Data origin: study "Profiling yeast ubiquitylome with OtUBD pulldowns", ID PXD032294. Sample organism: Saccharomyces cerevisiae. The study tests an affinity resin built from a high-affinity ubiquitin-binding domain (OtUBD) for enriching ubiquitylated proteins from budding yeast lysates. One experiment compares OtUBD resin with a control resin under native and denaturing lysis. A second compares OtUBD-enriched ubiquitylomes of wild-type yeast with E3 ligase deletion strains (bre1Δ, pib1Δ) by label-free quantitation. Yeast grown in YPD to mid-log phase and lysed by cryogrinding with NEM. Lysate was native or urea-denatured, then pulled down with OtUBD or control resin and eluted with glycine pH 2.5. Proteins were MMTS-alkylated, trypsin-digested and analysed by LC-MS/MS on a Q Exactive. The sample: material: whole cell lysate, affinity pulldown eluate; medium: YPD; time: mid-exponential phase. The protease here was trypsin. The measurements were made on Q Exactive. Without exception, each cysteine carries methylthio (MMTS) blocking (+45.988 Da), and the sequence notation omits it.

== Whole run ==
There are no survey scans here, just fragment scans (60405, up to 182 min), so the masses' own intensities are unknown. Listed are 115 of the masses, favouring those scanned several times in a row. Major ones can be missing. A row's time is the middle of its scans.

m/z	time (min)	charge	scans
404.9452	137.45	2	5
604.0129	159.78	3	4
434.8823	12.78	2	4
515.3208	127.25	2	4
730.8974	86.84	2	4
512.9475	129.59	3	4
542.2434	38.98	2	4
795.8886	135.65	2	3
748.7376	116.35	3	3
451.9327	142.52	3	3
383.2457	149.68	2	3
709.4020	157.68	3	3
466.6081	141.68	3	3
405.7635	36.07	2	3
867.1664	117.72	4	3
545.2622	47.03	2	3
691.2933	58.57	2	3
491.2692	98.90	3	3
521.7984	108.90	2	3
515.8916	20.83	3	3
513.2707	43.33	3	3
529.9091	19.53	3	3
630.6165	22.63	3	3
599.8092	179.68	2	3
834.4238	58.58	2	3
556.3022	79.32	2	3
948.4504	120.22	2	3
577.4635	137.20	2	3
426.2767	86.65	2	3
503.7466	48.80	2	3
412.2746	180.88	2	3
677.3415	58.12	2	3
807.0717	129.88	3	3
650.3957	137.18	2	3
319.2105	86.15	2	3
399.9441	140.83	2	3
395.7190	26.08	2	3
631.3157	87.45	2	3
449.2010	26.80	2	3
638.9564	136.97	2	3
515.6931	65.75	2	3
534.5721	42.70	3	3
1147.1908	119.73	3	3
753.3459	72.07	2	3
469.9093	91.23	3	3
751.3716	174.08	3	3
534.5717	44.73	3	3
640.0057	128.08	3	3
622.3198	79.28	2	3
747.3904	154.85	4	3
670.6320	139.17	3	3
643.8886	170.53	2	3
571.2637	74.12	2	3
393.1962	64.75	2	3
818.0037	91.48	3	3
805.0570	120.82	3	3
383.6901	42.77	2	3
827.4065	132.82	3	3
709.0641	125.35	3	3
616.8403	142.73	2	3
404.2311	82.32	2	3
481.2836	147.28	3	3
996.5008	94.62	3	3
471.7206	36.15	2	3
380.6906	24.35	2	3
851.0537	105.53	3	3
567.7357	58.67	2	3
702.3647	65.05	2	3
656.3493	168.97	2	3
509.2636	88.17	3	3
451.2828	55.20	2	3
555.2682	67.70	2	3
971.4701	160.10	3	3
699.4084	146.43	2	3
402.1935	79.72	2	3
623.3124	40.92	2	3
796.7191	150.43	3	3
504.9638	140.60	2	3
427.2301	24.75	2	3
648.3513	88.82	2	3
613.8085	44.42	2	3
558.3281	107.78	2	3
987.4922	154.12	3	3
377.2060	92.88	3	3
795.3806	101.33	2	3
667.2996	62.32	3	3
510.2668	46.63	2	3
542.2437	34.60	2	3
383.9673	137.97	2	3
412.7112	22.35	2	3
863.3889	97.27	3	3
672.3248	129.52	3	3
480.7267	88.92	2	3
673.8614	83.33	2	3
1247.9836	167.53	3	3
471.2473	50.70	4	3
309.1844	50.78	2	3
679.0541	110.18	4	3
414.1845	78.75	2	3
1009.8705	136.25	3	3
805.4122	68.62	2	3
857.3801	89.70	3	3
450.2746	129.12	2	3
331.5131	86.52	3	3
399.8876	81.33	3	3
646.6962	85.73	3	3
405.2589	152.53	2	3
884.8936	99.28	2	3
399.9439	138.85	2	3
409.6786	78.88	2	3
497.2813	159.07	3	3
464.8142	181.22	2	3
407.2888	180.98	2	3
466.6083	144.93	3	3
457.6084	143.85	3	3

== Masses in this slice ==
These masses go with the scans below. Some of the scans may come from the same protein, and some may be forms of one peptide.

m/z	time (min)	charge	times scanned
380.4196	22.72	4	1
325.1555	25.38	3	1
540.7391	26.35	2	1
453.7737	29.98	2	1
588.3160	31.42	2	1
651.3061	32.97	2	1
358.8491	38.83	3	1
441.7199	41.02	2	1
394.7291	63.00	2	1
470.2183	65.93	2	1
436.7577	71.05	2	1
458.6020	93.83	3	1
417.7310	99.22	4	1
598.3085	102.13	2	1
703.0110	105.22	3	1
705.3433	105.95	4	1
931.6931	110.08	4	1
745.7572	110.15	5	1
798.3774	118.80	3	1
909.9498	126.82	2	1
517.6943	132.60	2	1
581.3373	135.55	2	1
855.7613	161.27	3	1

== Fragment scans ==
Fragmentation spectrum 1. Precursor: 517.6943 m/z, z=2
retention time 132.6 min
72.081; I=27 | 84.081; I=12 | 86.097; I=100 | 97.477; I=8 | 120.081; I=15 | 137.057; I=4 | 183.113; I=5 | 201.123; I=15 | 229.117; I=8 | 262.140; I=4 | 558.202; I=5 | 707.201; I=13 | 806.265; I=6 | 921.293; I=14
Fragment matches: 86.097 = immonium L/I, 72.081 = immonium V, 120.081 = immonium F, 201.123 = a(2), 921.293 = y(7), 707.201 = y(5), 84.081 = immonium K-NH3, 229.117 = b(2), 806.265 = y(6), 558.202 = y(4), 262.140 = y(2)
Call: IDVCCFDK
ID confidence: 99%

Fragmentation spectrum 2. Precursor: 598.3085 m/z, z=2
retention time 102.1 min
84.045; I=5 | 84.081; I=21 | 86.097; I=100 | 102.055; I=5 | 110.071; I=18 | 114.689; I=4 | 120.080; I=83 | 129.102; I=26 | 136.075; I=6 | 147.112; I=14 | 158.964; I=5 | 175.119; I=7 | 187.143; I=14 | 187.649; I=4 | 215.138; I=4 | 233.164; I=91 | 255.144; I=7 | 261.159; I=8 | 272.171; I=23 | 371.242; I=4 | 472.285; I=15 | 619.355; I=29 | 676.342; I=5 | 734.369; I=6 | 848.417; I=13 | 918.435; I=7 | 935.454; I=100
Fragment matches: 935.454 = y(8), 86.097 = immonium L/I, 233.164 = a(2), 120.080 = immonium F, 619.355 = y(5), 272.171 = y(2), 472.285 = y(4), 848.417 = y(7), 261.159 = b(2), 255.144 = y(2)-NH3, 918.435 = y(8)-NH3, 175.119 = y(1), 371.242 = y(3)
Call: FISNDFTVPR
ID confidence: 99%

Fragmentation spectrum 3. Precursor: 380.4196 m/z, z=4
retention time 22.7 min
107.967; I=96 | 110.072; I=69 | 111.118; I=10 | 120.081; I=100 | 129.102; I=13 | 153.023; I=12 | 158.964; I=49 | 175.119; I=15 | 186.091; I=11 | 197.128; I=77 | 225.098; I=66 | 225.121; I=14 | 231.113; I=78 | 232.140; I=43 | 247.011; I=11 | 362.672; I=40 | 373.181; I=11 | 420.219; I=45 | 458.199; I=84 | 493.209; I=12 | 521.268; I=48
Fragment matches: 120.081 = immonium F, 110.072 = immonium H, 521.268 = y(5), 420.219 = y(4), 175.119 = y(1), 373.181 = y(7) 2+
Call: EFSHSGESHTGSTR
ID confidence: 90%

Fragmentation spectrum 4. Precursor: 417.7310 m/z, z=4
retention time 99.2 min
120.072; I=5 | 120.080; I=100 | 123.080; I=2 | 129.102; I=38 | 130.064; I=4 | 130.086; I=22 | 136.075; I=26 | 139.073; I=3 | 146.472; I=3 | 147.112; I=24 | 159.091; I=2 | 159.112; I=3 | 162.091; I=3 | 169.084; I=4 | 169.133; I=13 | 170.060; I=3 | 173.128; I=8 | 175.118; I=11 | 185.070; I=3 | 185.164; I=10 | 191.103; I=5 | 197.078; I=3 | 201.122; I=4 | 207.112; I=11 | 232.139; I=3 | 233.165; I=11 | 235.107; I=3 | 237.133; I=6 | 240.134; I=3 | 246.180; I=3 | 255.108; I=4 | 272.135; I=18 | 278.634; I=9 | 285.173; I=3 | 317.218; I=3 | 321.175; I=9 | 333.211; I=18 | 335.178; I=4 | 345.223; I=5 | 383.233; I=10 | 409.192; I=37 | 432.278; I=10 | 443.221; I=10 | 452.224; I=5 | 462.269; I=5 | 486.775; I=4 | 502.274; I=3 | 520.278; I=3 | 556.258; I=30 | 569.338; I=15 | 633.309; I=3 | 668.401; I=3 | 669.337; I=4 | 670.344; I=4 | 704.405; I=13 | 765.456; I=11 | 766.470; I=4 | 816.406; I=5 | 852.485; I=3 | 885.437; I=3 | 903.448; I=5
Fragment matches: 120.080 = immonium F, 129.102 = y(1)-H2O, 409.192 = b(3), 556.258 = b(4), 147.112 = y(1), 130.086 = y(1)-NH3, 272.135 = b(2), 333.211 = y(3), 569.338 = y(5), 765.456 = y(7), 207.112 = int. FS-CO, 432.278 = y(4), 383.233 = y(7) 2+, 443.221 = b(7)-H2O 2+, 278.634 = b(4) 2+, 237.133 = int. VH, 816.406 = b(6), 452.224 = b(7) 2+, 903.448 = b(7), 335.178 = b(5) 2+, 255.108 = b(2)-NH3, 669.337 = b(5), 668.401 = y(6), 235.107 = int. FS, 885.437 = b(7)-H2O, 285.173 = y(5) 2+, 852.485 = y(8), 246.180 = y(2)
Call: DRHFLFSPVHVSVK
ID confidence: 99%

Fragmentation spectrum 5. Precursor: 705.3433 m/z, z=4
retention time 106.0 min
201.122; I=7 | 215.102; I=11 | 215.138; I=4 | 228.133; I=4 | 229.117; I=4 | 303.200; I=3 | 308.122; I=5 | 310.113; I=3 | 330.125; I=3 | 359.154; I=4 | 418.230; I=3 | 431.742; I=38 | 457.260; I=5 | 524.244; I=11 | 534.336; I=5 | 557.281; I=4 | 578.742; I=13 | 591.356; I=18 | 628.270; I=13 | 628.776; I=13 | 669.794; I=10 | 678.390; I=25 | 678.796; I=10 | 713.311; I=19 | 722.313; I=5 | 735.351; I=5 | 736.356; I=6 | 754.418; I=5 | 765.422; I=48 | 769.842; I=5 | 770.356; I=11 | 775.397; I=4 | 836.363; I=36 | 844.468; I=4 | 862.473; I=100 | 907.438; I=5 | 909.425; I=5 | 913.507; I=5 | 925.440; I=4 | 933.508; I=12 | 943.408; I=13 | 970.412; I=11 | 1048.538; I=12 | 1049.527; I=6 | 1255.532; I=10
Fragment matches: 862.473 = y(8), 765.422 = y(7), 431.742 = y(8) 2+, 836.363 = b(16) 2+, 678.390 = y(6), 713.311 = b(14)-H2O 2+, 591.356 = y(5), 628.776 = b(12) 2+ iso1, 578.742 = b(11) 2+, 943.408 = b(18) 2+, 628.270 = b(12) 2+, 1048.538 = y(10), 933.508 = y(9), 215.102 = int. DV, 970.412 = b(9), 524.244 = b(5), 1255.532 = b(12), 669.794 = b(13)-H2O 2+, 678.796 = b(13) 2+, 201.122 = int. VT, 769.842 = b(15)-H2O 2+, 722.313 = b(14) 2+, 534.336 = y(4), 215.138 = b(2), 229.117 = int. EV, 844.468 = y(8)-H2O, 330.125 = int. DVD, 310.113 = int. GHD
Call: TLGHDHGDHGEVTSIDVDAPSSGFVIR
ID confidence: 99%

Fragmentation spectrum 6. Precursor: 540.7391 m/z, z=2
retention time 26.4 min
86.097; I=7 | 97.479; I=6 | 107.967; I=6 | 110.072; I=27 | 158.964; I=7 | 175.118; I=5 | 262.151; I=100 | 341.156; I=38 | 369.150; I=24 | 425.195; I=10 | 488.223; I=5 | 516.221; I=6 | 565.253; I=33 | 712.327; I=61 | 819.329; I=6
Fragment matches: 262.151 = y(2), 712.327 = y(6), 341.156 = a(4), 565.253 = y(5), 110.072 = immonium H, 369.150 = b(4), 425.195 = y(7) 2+, 819.329 = b(8), 516.221 = b(5), 488.223 = y(9)-H2O 2+, 175.118 = y(1)
Call: SSGHFSTDSR
ID confidence: 99%

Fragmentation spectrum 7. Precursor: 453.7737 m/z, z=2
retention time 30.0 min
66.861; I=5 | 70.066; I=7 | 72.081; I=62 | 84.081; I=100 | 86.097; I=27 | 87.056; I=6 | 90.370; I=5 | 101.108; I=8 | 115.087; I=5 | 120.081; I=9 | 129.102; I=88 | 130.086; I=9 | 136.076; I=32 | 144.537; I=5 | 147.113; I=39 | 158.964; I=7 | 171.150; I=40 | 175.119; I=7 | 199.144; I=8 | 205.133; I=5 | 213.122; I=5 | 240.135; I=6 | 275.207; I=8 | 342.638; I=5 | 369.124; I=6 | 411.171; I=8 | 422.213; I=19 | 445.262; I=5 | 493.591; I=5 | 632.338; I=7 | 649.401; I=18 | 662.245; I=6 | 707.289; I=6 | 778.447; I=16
Fragment matches: 84.081 = immonium K-NH3, 129.102 = y(1)-H2O, 147.113 = y(1), 86.097 = immonium L/I, 649.401 = y(6), 778.447 = y(7), 130.086 = y(1)-NH3, 120.081 = immonium F, 101.108 = a(1), 275.207 = y(2), 632.338 = b(6), 240.135 = b(2)-H2O, 445.262 = p-NH3 2+
Call: KEGGFLKK
ID confidence: 98%

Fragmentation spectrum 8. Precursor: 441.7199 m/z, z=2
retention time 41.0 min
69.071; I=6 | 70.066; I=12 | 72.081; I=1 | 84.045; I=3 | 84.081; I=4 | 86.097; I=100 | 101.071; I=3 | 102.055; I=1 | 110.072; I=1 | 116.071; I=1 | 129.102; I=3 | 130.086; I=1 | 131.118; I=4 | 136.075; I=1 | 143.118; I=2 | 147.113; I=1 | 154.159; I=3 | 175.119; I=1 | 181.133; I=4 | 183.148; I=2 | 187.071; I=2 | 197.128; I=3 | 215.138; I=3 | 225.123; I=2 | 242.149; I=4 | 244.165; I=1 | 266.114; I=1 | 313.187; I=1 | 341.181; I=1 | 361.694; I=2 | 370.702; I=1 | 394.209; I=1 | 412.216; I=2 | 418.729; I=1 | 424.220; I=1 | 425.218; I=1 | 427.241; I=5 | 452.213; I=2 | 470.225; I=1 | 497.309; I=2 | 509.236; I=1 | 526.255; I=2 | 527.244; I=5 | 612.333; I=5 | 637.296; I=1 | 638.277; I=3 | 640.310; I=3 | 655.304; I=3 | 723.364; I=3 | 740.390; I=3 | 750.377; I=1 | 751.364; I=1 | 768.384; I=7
Fragment matches: 86.097 = immonium L/I, 527.244 = b(5)-H2O, 84.045 = immonium E-H2O, 215.138 = a(2), 640.310 = y(5), 225.123 = b(2)-H2O, 526.255 = y(4), 102.055 = a(1), 425.218 = y(3), 175.119 = y(1), 509.236 = y(4)-NH3, 136.075 = immonium Y
Call: ELNTSYR
ID confidence: 95%

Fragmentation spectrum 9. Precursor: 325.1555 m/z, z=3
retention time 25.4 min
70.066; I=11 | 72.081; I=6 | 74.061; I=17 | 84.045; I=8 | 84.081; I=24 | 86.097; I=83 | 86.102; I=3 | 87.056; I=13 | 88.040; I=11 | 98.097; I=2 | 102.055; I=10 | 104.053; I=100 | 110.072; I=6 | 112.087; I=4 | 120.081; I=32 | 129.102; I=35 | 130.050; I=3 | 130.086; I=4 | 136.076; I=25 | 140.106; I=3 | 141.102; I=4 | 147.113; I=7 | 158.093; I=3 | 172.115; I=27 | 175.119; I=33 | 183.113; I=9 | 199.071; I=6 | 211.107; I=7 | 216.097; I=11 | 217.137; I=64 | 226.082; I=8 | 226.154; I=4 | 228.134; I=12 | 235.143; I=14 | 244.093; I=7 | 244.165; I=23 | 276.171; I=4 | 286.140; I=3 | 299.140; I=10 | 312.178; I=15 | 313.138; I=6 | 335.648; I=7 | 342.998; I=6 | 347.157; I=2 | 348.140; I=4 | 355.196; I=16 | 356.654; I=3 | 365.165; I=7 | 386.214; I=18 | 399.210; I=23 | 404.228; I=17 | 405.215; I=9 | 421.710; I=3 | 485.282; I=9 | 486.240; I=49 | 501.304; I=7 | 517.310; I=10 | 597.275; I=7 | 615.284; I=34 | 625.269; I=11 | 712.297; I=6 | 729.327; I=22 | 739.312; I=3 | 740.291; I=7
Fragment matches: 104.053 = immonium M, 86.097 = immonium L/I, 217.137 = a(2), 486.240 = y(4), 615.284 = y(5), 175.119 = y(1), 399.210 = y(3), 729.327 = y(6), 312.178 = y(2), 87.056 = immonium N, 228.134 = int. LN, 216.097 = int. NE-CO, 299.140 = y(5)-H2O 2+, 102.055 = immonium E, 226.082 = int. NE-H2O, 84.045 = immonium E-H2O, 597.275 = y(5)-H2O, 365.165 = y(6) 2+, 244.093 = int. NE, 712.297 = y(6)-NH3, 110.072 = immonium H, 112.087 = immonium R-NH3, 356.654 = y(6)-NH3 2+, 158.093 = y(1)-NH3, 421.710 = y(7) 2+
Call: MLNESSHR
ID confidence: 99%

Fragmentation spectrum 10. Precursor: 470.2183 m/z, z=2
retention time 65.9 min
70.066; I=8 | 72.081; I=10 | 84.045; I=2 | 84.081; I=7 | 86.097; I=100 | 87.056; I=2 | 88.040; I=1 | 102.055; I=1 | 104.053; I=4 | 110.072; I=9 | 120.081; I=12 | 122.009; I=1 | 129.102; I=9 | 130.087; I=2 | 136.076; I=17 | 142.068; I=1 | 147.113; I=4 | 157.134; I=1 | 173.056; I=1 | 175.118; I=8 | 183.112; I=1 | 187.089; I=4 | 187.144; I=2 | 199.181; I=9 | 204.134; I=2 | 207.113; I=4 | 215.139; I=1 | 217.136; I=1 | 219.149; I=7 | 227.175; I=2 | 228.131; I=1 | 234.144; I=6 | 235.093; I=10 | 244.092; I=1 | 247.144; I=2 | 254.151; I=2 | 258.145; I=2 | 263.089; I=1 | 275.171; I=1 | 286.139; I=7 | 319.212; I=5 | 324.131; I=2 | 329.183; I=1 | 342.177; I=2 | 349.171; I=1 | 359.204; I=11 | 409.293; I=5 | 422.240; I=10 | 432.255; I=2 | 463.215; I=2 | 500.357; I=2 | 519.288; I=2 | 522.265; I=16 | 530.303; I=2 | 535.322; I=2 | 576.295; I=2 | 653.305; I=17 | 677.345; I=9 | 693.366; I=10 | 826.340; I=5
Fragment matches: 86.097 = immonium L/I, 235.093 = a(2), 129.102 = y(1)-H2O, 677.345 = y(6), 84.081 = immonium K-NH3, 234.144 = y(2), 826.340 = y(7), 147.113 = y(1), 463.215 = y(4), 576.295 = y(5), 130.087 = y(1)-NH3, 87.056 = immonium N, 263.089 = b(2), 349.171 = y(3), 88.040 = immonium D, 329.183 = int. TLN
Call: LCTLNDSK
ID confidence: 99%

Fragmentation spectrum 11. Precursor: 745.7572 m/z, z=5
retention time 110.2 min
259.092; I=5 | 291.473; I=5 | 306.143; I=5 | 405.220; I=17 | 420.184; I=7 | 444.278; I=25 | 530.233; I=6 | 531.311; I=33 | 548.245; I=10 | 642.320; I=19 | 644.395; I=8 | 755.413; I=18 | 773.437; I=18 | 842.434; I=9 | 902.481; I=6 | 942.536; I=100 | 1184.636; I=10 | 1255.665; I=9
Fragment matches: 531.311 = y(5), 444.278 = y(4), 642.320 = b(5), 755.413 = b(6), 773.437 = y(7), 842.434 = b(7), 644.395 = y(6), 902.481 = y(8), 259.092 = int. EE
Call: HLDYLLSPTSGPASDKHTQVEEGDDEEELSPLSK at M+1
ID confidence: 60%
Next best: another sequence or form (confidence 40%)

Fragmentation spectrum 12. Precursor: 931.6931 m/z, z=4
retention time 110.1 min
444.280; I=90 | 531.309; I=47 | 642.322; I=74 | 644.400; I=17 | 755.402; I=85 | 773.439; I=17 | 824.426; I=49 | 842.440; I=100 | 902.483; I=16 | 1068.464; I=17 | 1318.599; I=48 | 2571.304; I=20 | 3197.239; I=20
Fragment matches: 842.440 = b(7), 444.280 = y(4), 755.402 = b(6), 642.322 = b(5), 824.426 = b(7)-H2O, 1318.599 = y(12), 531.309 = y(5), 644.400 = y(6), 773.439 = y(7), 902.483 = y(8)
Call: HLDYLLSPTSGPASDKHTQVEEGDDEEELSPLSK
ID confidence: 90%

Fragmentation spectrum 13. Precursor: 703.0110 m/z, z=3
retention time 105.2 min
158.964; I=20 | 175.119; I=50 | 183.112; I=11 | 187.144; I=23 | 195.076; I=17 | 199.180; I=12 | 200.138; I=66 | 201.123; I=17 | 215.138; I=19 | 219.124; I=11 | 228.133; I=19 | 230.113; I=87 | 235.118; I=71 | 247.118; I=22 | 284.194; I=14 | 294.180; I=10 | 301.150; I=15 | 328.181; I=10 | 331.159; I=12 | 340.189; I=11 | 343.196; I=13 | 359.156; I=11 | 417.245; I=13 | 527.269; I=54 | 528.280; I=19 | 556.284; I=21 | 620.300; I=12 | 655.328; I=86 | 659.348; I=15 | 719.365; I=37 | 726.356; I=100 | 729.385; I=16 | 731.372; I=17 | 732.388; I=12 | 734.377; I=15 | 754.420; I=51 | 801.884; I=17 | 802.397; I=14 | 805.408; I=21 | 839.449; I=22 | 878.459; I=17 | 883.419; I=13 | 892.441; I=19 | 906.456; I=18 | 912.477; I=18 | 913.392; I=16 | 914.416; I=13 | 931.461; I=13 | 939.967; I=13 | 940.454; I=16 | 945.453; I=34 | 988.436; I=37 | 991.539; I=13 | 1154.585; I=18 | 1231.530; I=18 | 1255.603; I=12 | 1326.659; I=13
Fragment matches: 726.356 = y(6), 655.328 = y(5), 200.138 = a(2), 527.269 = y(4), 175.119 = y(1), 988.436 = y(8), 839.449 = y(7), 228.133 = b(2), 1231.530 = y(10), 940.454 = y(16) 2+, 883.419 = y(15)-NH3 2+
Call: NLPHTTLVNECIAQSHQR
ID confidence: 90%

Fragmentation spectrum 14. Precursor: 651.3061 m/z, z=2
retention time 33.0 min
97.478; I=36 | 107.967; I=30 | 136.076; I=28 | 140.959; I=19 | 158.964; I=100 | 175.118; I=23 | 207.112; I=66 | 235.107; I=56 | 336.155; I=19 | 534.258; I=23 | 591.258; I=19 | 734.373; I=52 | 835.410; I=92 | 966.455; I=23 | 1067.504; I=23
Fragment matches: 835.410 = y(7), 207.112 = a(2), 235.107 = b(2), 734.373 = y(6), 136.076 = immonium Y, 1067.504 = y(9), 534.258 = y(9) 2+, 175.118 = y(1), 966.455 = y(8), 336.155 = b(3)
Call: YATMTGHHVER
ID confidence: 99%

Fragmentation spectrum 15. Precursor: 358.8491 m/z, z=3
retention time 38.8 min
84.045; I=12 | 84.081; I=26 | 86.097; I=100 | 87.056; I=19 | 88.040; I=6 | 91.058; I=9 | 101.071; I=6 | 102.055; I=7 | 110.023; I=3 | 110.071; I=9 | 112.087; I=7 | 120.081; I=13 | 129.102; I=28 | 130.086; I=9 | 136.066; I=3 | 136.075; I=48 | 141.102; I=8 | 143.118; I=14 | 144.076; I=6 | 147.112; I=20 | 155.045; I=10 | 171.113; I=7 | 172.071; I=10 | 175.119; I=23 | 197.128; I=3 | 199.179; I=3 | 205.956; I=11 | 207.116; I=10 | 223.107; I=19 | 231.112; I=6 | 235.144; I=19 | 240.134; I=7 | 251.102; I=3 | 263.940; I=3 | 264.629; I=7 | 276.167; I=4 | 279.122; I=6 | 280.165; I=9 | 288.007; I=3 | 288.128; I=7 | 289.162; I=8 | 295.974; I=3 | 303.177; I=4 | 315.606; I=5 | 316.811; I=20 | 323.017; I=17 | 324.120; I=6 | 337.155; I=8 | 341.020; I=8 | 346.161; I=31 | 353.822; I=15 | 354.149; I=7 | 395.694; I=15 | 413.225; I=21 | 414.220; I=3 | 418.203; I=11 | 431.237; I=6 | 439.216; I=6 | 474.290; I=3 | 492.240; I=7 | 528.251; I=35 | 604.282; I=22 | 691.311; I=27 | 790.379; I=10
Fragment matches: 86.097 = immonium L/I, 136.075 = immonium Y, 528.251 = y(4), 346.161 = y(5) 2+, 691.311 = y(5), 175.119 = y(1), 413.225 = y(3), 87.056 = a(1), 395.694 = y(6) 2+, 143.118 = int. GI-CO, 155.045 = b(2)-NH3, 207.116 = y(3) 2+, 790.379 = y(6), 172.071 = b(2), 110.071 = immonium H, 337.155 = y(5)-H2O 2+, 264.629 = y(4) 2+, 171.113 = int. GI, 112.087 = immonium R-NH3, 88.040 = immonium D, 144.076 = a(2), 276.167 = y(2)
Call: NGIVYDHTR
ID confidence: 99%

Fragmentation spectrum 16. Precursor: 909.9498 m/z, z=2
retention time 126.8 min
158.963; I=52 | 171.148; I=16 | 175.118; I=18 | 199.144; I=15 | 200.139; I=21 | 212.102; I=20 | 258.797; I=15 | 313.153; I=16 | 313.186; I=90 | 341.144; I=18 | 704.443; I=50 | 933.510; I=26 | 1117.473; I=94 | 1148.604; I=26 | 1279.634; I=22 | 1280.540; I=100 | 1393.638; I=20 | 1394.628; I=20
Fragment matches: 1280.540 = y(10), 1117.473 = y(9), 313.186 = b(3), 175.118 = y(1), 171.148 = a(2), 199.144 = b(2)
Call: VVNLLYGEDVSYYER
ID confidence: 90%

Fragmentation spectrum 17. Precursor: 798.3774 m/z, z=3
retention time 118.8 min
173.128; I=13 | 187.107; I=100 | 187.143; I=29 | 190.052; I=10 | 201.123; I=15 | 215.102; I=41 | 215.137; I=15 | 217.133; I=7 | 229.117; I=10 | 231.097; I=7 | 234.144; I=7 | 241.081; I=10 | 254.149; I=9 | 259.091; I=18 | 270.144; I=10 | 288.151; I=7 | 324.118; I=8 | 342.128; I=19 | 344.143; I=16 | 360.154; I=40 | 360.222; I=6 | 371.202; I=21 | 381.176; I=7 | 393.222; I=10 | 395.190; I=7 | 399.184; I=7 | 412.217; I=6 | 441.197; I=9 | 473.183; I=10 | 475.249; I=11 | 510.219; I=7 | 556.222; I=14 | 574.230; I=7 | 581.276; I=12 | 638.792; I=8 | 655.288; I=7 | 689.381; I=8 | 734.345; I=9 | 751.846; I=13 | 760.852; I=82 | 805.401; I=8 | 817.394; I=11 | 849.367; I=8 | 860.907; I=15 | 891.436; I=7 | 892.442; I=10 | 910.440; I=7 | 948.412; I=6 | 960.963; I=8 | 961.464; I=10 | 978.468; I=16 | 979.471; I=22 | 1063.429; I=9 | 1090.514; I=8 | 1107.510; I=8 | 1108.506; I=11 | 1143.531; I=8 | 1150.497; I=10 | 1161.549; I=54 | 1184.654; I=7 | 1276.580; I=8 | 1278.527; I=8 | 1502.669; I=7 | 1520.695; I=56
Fragment matches: 187.107 = a(2), 760.852 = y(13) 2+, 1520.695 = y(13), 1161.549 = y(10), 215.102 = b(2), 360.154 = int. PFD, 371.202 = y(3), 259.091 = int. EE, 344.143 = b(3), 860.907 = y(15) 2+, 201.123 = int. TV, 556.222 = b(5)-H2O, 173.128 = int. TV-CO, 751.846 = y(13)-H2O 2+, 581.276 = y(10) 2+, 817.394 = y(14) 2+, 961.464 = y(17) 2+ iso1, 229.117 = int. VE, 241.081 = int. EE-H2O, 473.183 = b(4), 734.345 = y(6), 1143.531 = y(10)-H2O, 1276.580 = y(11), 849.367 = y(7), 638.792 = y(11) 2+, 960.963 = y(17) 2+, 231.097 = int. ET, 574.230 = b(5), 910.440 = y(16) 2+, 655.288 = b(6)-H2O, 234.144 = y(2), 1502.669 = y(13)-H2O
Call: DVEETVSIPFDPSKDTFDHSK
ID confidence: 99%

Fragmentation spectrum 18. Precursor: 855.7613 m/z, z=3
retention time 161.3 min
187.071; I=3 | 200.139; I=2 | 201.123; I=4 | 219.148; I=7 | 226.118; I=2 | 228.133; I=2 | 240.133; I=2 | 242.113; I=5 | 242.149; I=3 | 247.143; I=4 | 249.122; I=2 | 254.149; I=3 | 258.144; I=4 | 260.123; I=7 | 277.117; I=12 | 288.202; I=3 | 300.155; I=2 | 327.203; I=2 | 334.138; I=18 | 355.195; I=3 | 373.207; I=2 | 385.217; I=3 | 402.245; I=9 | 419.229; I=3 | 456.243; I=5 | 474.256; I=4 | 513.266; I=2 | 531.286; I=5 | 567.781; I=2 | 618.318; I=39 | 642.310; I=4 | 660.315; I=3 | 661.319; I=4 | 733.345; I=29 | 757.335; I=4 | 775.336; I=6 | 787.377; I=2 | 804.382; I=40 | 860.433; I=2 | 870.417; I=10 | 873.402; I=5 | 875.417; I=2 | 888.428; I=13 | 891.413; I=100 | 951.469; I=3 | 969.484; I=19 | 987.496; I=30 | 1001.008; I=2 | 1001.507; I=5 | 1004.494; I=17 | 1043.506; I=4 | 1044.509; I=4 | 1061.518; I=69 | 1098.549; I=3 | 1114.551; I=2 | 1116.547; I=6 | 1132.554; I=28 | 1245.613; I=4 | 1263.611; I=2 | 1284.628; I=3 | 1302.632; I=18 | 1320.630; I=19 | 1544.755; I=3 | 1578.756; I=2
Fragment matches: 891.413 = y(8), 1061.518 = y(10), 804.382 = y(7), 618.318 = y(5), 987.496 = b(10), 733.345 = y(6), 1132.554 = y(11), 1320.630 = b(13), 969.484 = b(10)-H2O, 334.138 = int. FEG, 1004.494 = y(9), 888.428 = b(9), 277.117 = int. FE, 870.417 = b(9)-H2O, 402.245 = y(3), 260.123 = b(3), 219.148 = int. VF-CO, 1116.547 = b(11)-H2O, 775.336 = b(8), 242.113 = b(3)-H2O, 873.402 = y(8)-H2O, 456.243 = b(5)-H2O, 201.123 = int. IS, 247.143 = int. VF, 1044.509 = y(10)-H2O iso1, 1043.506 = y(10)-H2O, 757.335 = b(8)-H2O, 642.310 = b(7)-H2O, 474.256 = b(5), 258.144 = int. GIS, 660.315 = b(7), 187.071 = int. GE, 288.202 = y(2), 242.149 = int. GLA, 355.195 = b(4)-H2O, 385.217 = y(3)-NH3, 373.207 = b(4), 228.133 = int. NI, 513.266 = b(6)-H2O, 1114.551 = y(11)-H2O, 240.133 = int. GIS-H2O, 300.155 = int. EGL, 1578.756 = y(15), 249.122 = int. FE-CO, 1263.611 = b(12), 200.139 = int. NI-CO, 860.433 = a(9)
Call: TGTLTGEDLVFEGLAGISADSENIR
ID confidence: 99%

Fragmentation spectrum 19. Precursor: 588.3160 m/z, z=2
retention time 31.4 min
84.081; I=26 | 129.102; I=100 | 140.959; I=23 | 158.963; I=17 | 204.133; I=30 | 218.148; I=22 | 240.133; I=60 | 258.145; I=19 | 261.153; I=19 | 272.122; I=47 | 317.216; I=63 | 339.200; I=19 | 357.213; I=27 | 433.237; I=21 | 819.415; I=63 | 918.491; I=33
Fragment matches: 129.102 = y(1)-H2O, 819.415 = y(8), 240.133 = b(2)-H2O, 918.491 = y(9), 204.133 = y(2), 357.213 = b(3), 84.081 = immonium K-NH3, 433.237 = y(4), 258.145 = b(2), 339.200 = b(3)-H2O
Call: EKVTEGVTQGK
ID confidence: 90%

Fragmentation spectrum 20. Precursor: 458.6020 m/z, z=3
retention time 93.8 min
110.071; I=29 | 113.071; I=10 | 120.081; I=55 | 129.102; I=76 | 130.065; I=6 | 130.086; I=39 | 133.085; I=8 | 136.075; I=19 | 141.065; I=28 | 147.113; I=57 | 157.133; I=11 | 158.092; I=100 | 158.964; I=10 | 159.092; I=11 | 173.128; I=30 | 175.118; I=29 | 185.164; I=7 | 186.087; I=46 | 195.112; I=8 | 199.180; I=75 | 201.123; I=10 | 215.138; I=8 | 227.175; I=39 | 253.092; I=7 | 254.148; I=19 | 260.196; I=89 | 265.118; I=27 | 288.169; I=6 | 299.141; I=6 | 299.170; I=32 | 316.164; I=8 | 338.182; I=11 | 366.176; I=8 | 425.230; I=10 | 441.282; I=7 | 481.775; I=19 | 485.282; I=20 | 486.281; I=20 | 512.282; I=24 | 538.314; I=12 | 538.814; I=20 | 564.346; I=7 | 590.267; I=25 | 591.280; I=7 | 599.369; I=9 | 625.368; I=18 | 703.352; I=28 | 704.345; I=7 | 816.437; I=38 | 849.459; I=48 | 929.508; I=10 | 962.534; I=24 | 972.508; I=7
Fragment matches: 158.092 = a(2), 260.196 = y(2), 129.102 = y(1)-H2O, 199.180 = int. LL-CO, 147.113 = y(1), 849.459 = y(7), 186.087 = b(2), 227.175 = int. LL, 130.086 = y(1)-NH3, 299.170 = b(3), 173.128 = int. IS-CO, 110.071 = immonium H, 962.534 = y(8), 512.282 = y(4), 481.775 = y(8) 2+, 625.368 = y(5), 538.314 = y(9) 2+, 338.182 = int. ISH, 201.123 = int. IS, 425.230 = y(7) 2+, 366.176 = int. LHD, 253.092 = int. HD
Call: NALLISHLHDLK
ID confidence: 99%

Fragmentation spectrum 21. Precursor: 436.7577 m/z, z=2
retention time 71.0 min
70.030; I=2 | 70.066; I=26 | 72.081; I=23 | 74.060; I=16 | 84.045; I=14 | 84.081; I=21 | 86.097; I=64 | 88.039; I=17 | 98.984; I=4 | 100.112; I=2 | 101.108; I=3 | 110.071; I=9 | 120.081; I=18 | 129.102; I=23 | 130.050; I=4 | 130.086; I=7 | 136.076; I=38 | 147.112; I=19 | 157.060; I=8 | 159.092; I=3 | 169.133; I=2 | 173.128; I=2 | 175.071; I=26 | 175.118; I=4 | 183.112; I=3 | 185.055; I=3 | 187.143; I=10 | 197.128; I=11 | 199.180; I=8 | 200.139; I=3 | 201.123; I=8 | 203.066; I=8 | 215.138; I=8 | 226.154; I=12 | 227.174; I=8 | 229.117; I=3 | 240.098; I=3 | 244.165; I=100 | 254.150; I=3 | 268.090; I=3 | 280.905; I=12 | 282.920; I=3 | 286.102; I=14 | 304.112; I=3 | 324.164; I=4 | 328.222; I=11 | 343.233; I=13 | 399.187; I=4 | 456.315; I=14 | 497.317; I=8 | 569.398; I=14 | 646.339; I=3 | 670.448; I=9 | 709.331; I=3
Fragment matches: 244.165 = y(2), 86.097 = immonium L/I, 70.066 = immonium P, 175.071 = a(2), 72.081 = immonium V, 129.102 = y(1)-H2O, 84.081 = immonium K-NH3, 147.112 = y(1), 88.039 = a(1), 74.060 = immonium T, 286.102 = b(3)-H2O, 456.315 = y(4), 569.398 = y(5), 343.233 = y(3), 226.154 = y(2)-H2O, 197.128 = int. VP, 328.222 = int. TLL, 187.143 = int. TL-CO, 670.448 = y(6), 199.180 = int. LL-CO, 215.138 = int. TL, 203.066 = b(2), 227.174 = int. LL, 130.086 = y(1)-NH3, 399.187 = b(4)-H2O, 185.055 = b(2)-H2O, 304.112 = b(3), 101.108 = immonium K, 169.133 = int. VP-CO
Call: DSTLLVPK
ID confidence: 99%

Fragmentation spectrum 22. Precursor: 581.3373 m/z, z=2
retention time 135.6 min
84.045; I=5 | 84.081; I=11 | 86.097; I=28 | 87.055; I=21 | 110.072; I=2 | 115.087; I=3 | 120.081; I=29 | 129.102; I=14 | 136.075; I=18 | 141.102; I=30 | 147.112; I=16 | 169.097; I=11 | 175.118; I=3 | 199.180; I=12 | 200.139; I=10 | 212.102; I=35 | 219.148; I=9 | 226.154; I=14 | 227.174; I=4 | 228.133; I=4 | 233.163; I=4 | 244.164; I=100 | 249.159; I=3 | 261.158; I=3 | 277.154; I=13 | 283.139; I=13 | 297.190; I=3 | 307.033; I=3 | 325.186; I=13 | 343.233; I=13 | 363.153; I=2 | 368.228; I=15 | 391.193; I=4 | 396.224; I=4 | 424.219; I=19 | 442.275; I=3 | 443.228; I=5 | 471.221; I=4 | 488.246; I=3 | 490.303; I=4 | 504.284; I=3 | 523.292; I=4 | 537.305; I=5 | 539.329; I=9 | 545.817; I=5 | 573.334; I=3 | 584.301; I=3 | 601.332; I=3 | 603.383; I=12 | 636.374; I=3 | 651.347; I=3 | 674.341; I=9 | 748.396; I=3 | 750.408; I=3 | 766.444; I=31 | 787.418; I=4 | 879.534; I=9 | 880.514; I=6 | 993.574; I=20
Fragment matches: 244.164 = y(2), 212.102 = int. PN, 766.444 = y(6), 141.102 = a(2), 120.081 = immonium F, 86.097 = immonium L/I, 87.055 = immonium N, 993.574 = y(8), 424.219 = int. YLF, 136.075 = immonium Y, 147.112 = y(1), 368.228 = a(4), 226.154 = y(2)-H2O, 129.102 = y(1)-H2O, 343.233 = y(3), 283.139 = b(3), 277.154 = int. IY, 325.186 = int. PNI, 603.383 = y(5), 169.097 = b(2), 84.081 = immonium K-NH3, 200.139 = int. NI-CO, 879.534 = y(7), 537.305 = y(9)-NH3 2+, 545.817 = y(9) 2+, 391.193 = int. NIY, 396.224 = b(4), 523.292 = int. YLFV, 233.163 = int. LF-CO, 228.133 = int. NI, 490.303 = y(4), 748.396 = int. PNIYLF, 488.246 = int. PNIY, 601.332 = int. PNIYL, 249.159 = int. IY-CO, 261.158 = int. LF
Call: APNIYLFVPK
ID confidence: 99%

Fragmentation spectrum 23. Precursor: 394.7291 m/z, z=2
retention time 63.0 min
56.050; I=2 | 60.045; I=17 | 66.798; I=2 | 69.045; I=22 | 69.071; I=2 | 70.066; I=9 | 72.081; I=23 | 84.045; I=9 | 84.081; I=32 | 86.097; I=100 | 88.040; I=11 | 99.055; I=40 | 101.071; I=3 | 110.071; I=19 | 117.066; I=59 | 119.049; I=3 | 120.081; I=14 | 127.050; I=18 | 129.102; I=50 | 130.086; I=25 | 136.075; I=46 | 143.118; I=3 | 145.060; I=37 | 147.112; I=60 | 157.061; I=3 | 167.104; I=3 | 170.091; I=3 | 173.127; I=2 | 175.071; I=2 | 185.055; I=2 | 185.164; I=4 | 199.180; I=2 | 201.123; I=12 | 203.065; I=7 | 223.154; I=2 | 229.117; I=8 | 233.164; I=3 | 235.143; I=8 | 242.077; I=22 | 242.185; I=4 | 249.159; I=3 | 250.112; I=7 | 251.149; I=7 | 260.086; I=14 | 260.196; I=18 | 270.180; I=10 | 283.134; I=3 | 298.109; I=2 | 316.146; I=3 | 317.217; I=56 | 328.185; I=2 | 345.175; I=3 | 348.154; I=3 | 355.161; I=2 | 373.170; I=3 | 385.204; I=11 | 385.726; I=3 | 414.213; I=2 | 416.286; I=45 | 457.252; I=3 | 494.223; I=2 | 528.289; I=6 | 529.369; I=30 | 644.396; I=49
Fragment matches: 86.097 = immonium L/I, 147.112 = y(1), 117.066 = a(2), 317.217 = y(3), 129.102 = y(1)-H2O, 644.396 = y(6), 416.286 = y(4), 145.060 = b(2), 84.081 = immonium K-NH3, 529.369 = y(5), 130.086 = y(1)-NH3, 72.081 = immonium V, 242.077 = b(3)-H2O, 127.050 = b(2)-H2O, 260.196 = y(2), 60.045 = immonium S, 260.086 = b(3), 201.123 = int. DL-CO, 385.204 = int. DLVG, 88.040 = immonium D, 270.180 = int. LVG, 229.117 = int. DL, 203.065 = int. SD, 242.185 = y(2)-H2O, 385.726 = p-H2O 2+, 373.170 = b(4), 345.175 = a(4), 328.185 = int. DLV, 355.161 = b(4)-H2O, 175.071 = int. SD-CO, 185.055 = int. SD-H2O
Call: GSDLVGLK
ID confidence: 99%

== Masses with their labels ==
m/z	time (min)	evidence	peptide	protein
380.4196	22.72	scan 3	EFSHSGESHTGSTR	YSP2
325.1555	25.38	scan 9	MLNESSHR	SPF1
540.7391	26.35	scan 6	SSGHFSTDSR	CDC53
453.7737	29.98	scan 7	KEGGFLKK	ZEO1
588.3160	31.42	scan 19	EKVTEGVTQGK	YEH1
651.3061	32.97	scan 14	YATMTGHHVER	ILS1
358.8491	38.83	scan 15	NGIVYDHTR	YEH1
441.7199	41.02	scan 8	ELNTSYR	YSP2
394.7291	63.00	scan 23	GSDLVGLK	ILS1
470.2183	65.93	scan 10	LCTLNDSK	SEH1
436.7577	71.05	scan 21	DSTLLVPK	SPF1
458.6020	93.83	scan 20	NALLISHLHDLK	CDC11
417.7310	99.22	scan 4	DRHFLFSPVHVSVK	YEH1
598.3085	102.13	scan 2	FISNDFTVPR	RAV1
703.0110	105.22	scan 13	NLPHTTLVNECIAQSHQR	CDC53
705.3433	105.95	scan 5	TLGHDHGDHGEVTSIDVDAPSSGFVIR	ZRT2
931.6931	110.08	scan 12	HLDYLLSPTSGPASDKHTQVEEGDDEEELSPLSK	YSP2
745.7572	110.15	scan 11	HLDYLLSPTSGPASDKHTQVEEGDDEEELSPLSK at M+1 (uncertain)	YSP2, if the peptide is right
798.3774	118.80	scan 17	DVEETVSIPFDPSKDTFDHSK	SPF1
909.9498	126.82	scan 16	VVNLLYGEDVSYYER	YSP2
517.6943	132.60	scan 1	IDVCCFDK	SPF1
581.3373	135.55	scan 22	APNIYLFVPK	YEH1
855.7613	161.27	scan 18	TGTLTGEDLVFEGLAGISADSENIR	SPF1

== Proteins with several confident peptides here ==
- Scans 1, 9, 17, 18 and 21: 5 peptides of Endoplasmic reticulum transmembrane helix translocase (SPF1, P39986). These scans cover residues 14-21, 481-513, 685-692 and 736-756 of its 1215 residues.
- Scans 3, 8, 12 and 16: 4 peptides of Membrane-anchored lipid-binding protein YSP2 (YSP2, Q06681). These scans cover residues 262-275, 330-363, 486-492 and 867-881 of its 1438 residues. Scan 11 may belong here too.
- Scans 4, 15, 19 and 22: 4 peptides of Sterol esterase 1 (YEH1, Q07804). These scans cover residues 84-92, 127-137, 429-442 and 478-487 of its 573 residues.
- Scans 6 and 13: 2 peptides of Cell division control protein 53 (CDC53, Q12018). These scans cover residues 65-74 and 764-781 of its 815 residues.
- Scans 14 and 23: 2 peptides of Isoleucine--tRNA ligase, cytoplasmic (ILS1, P09436). These scans cover residues 70-80 and 282-289 of its 1072 residues.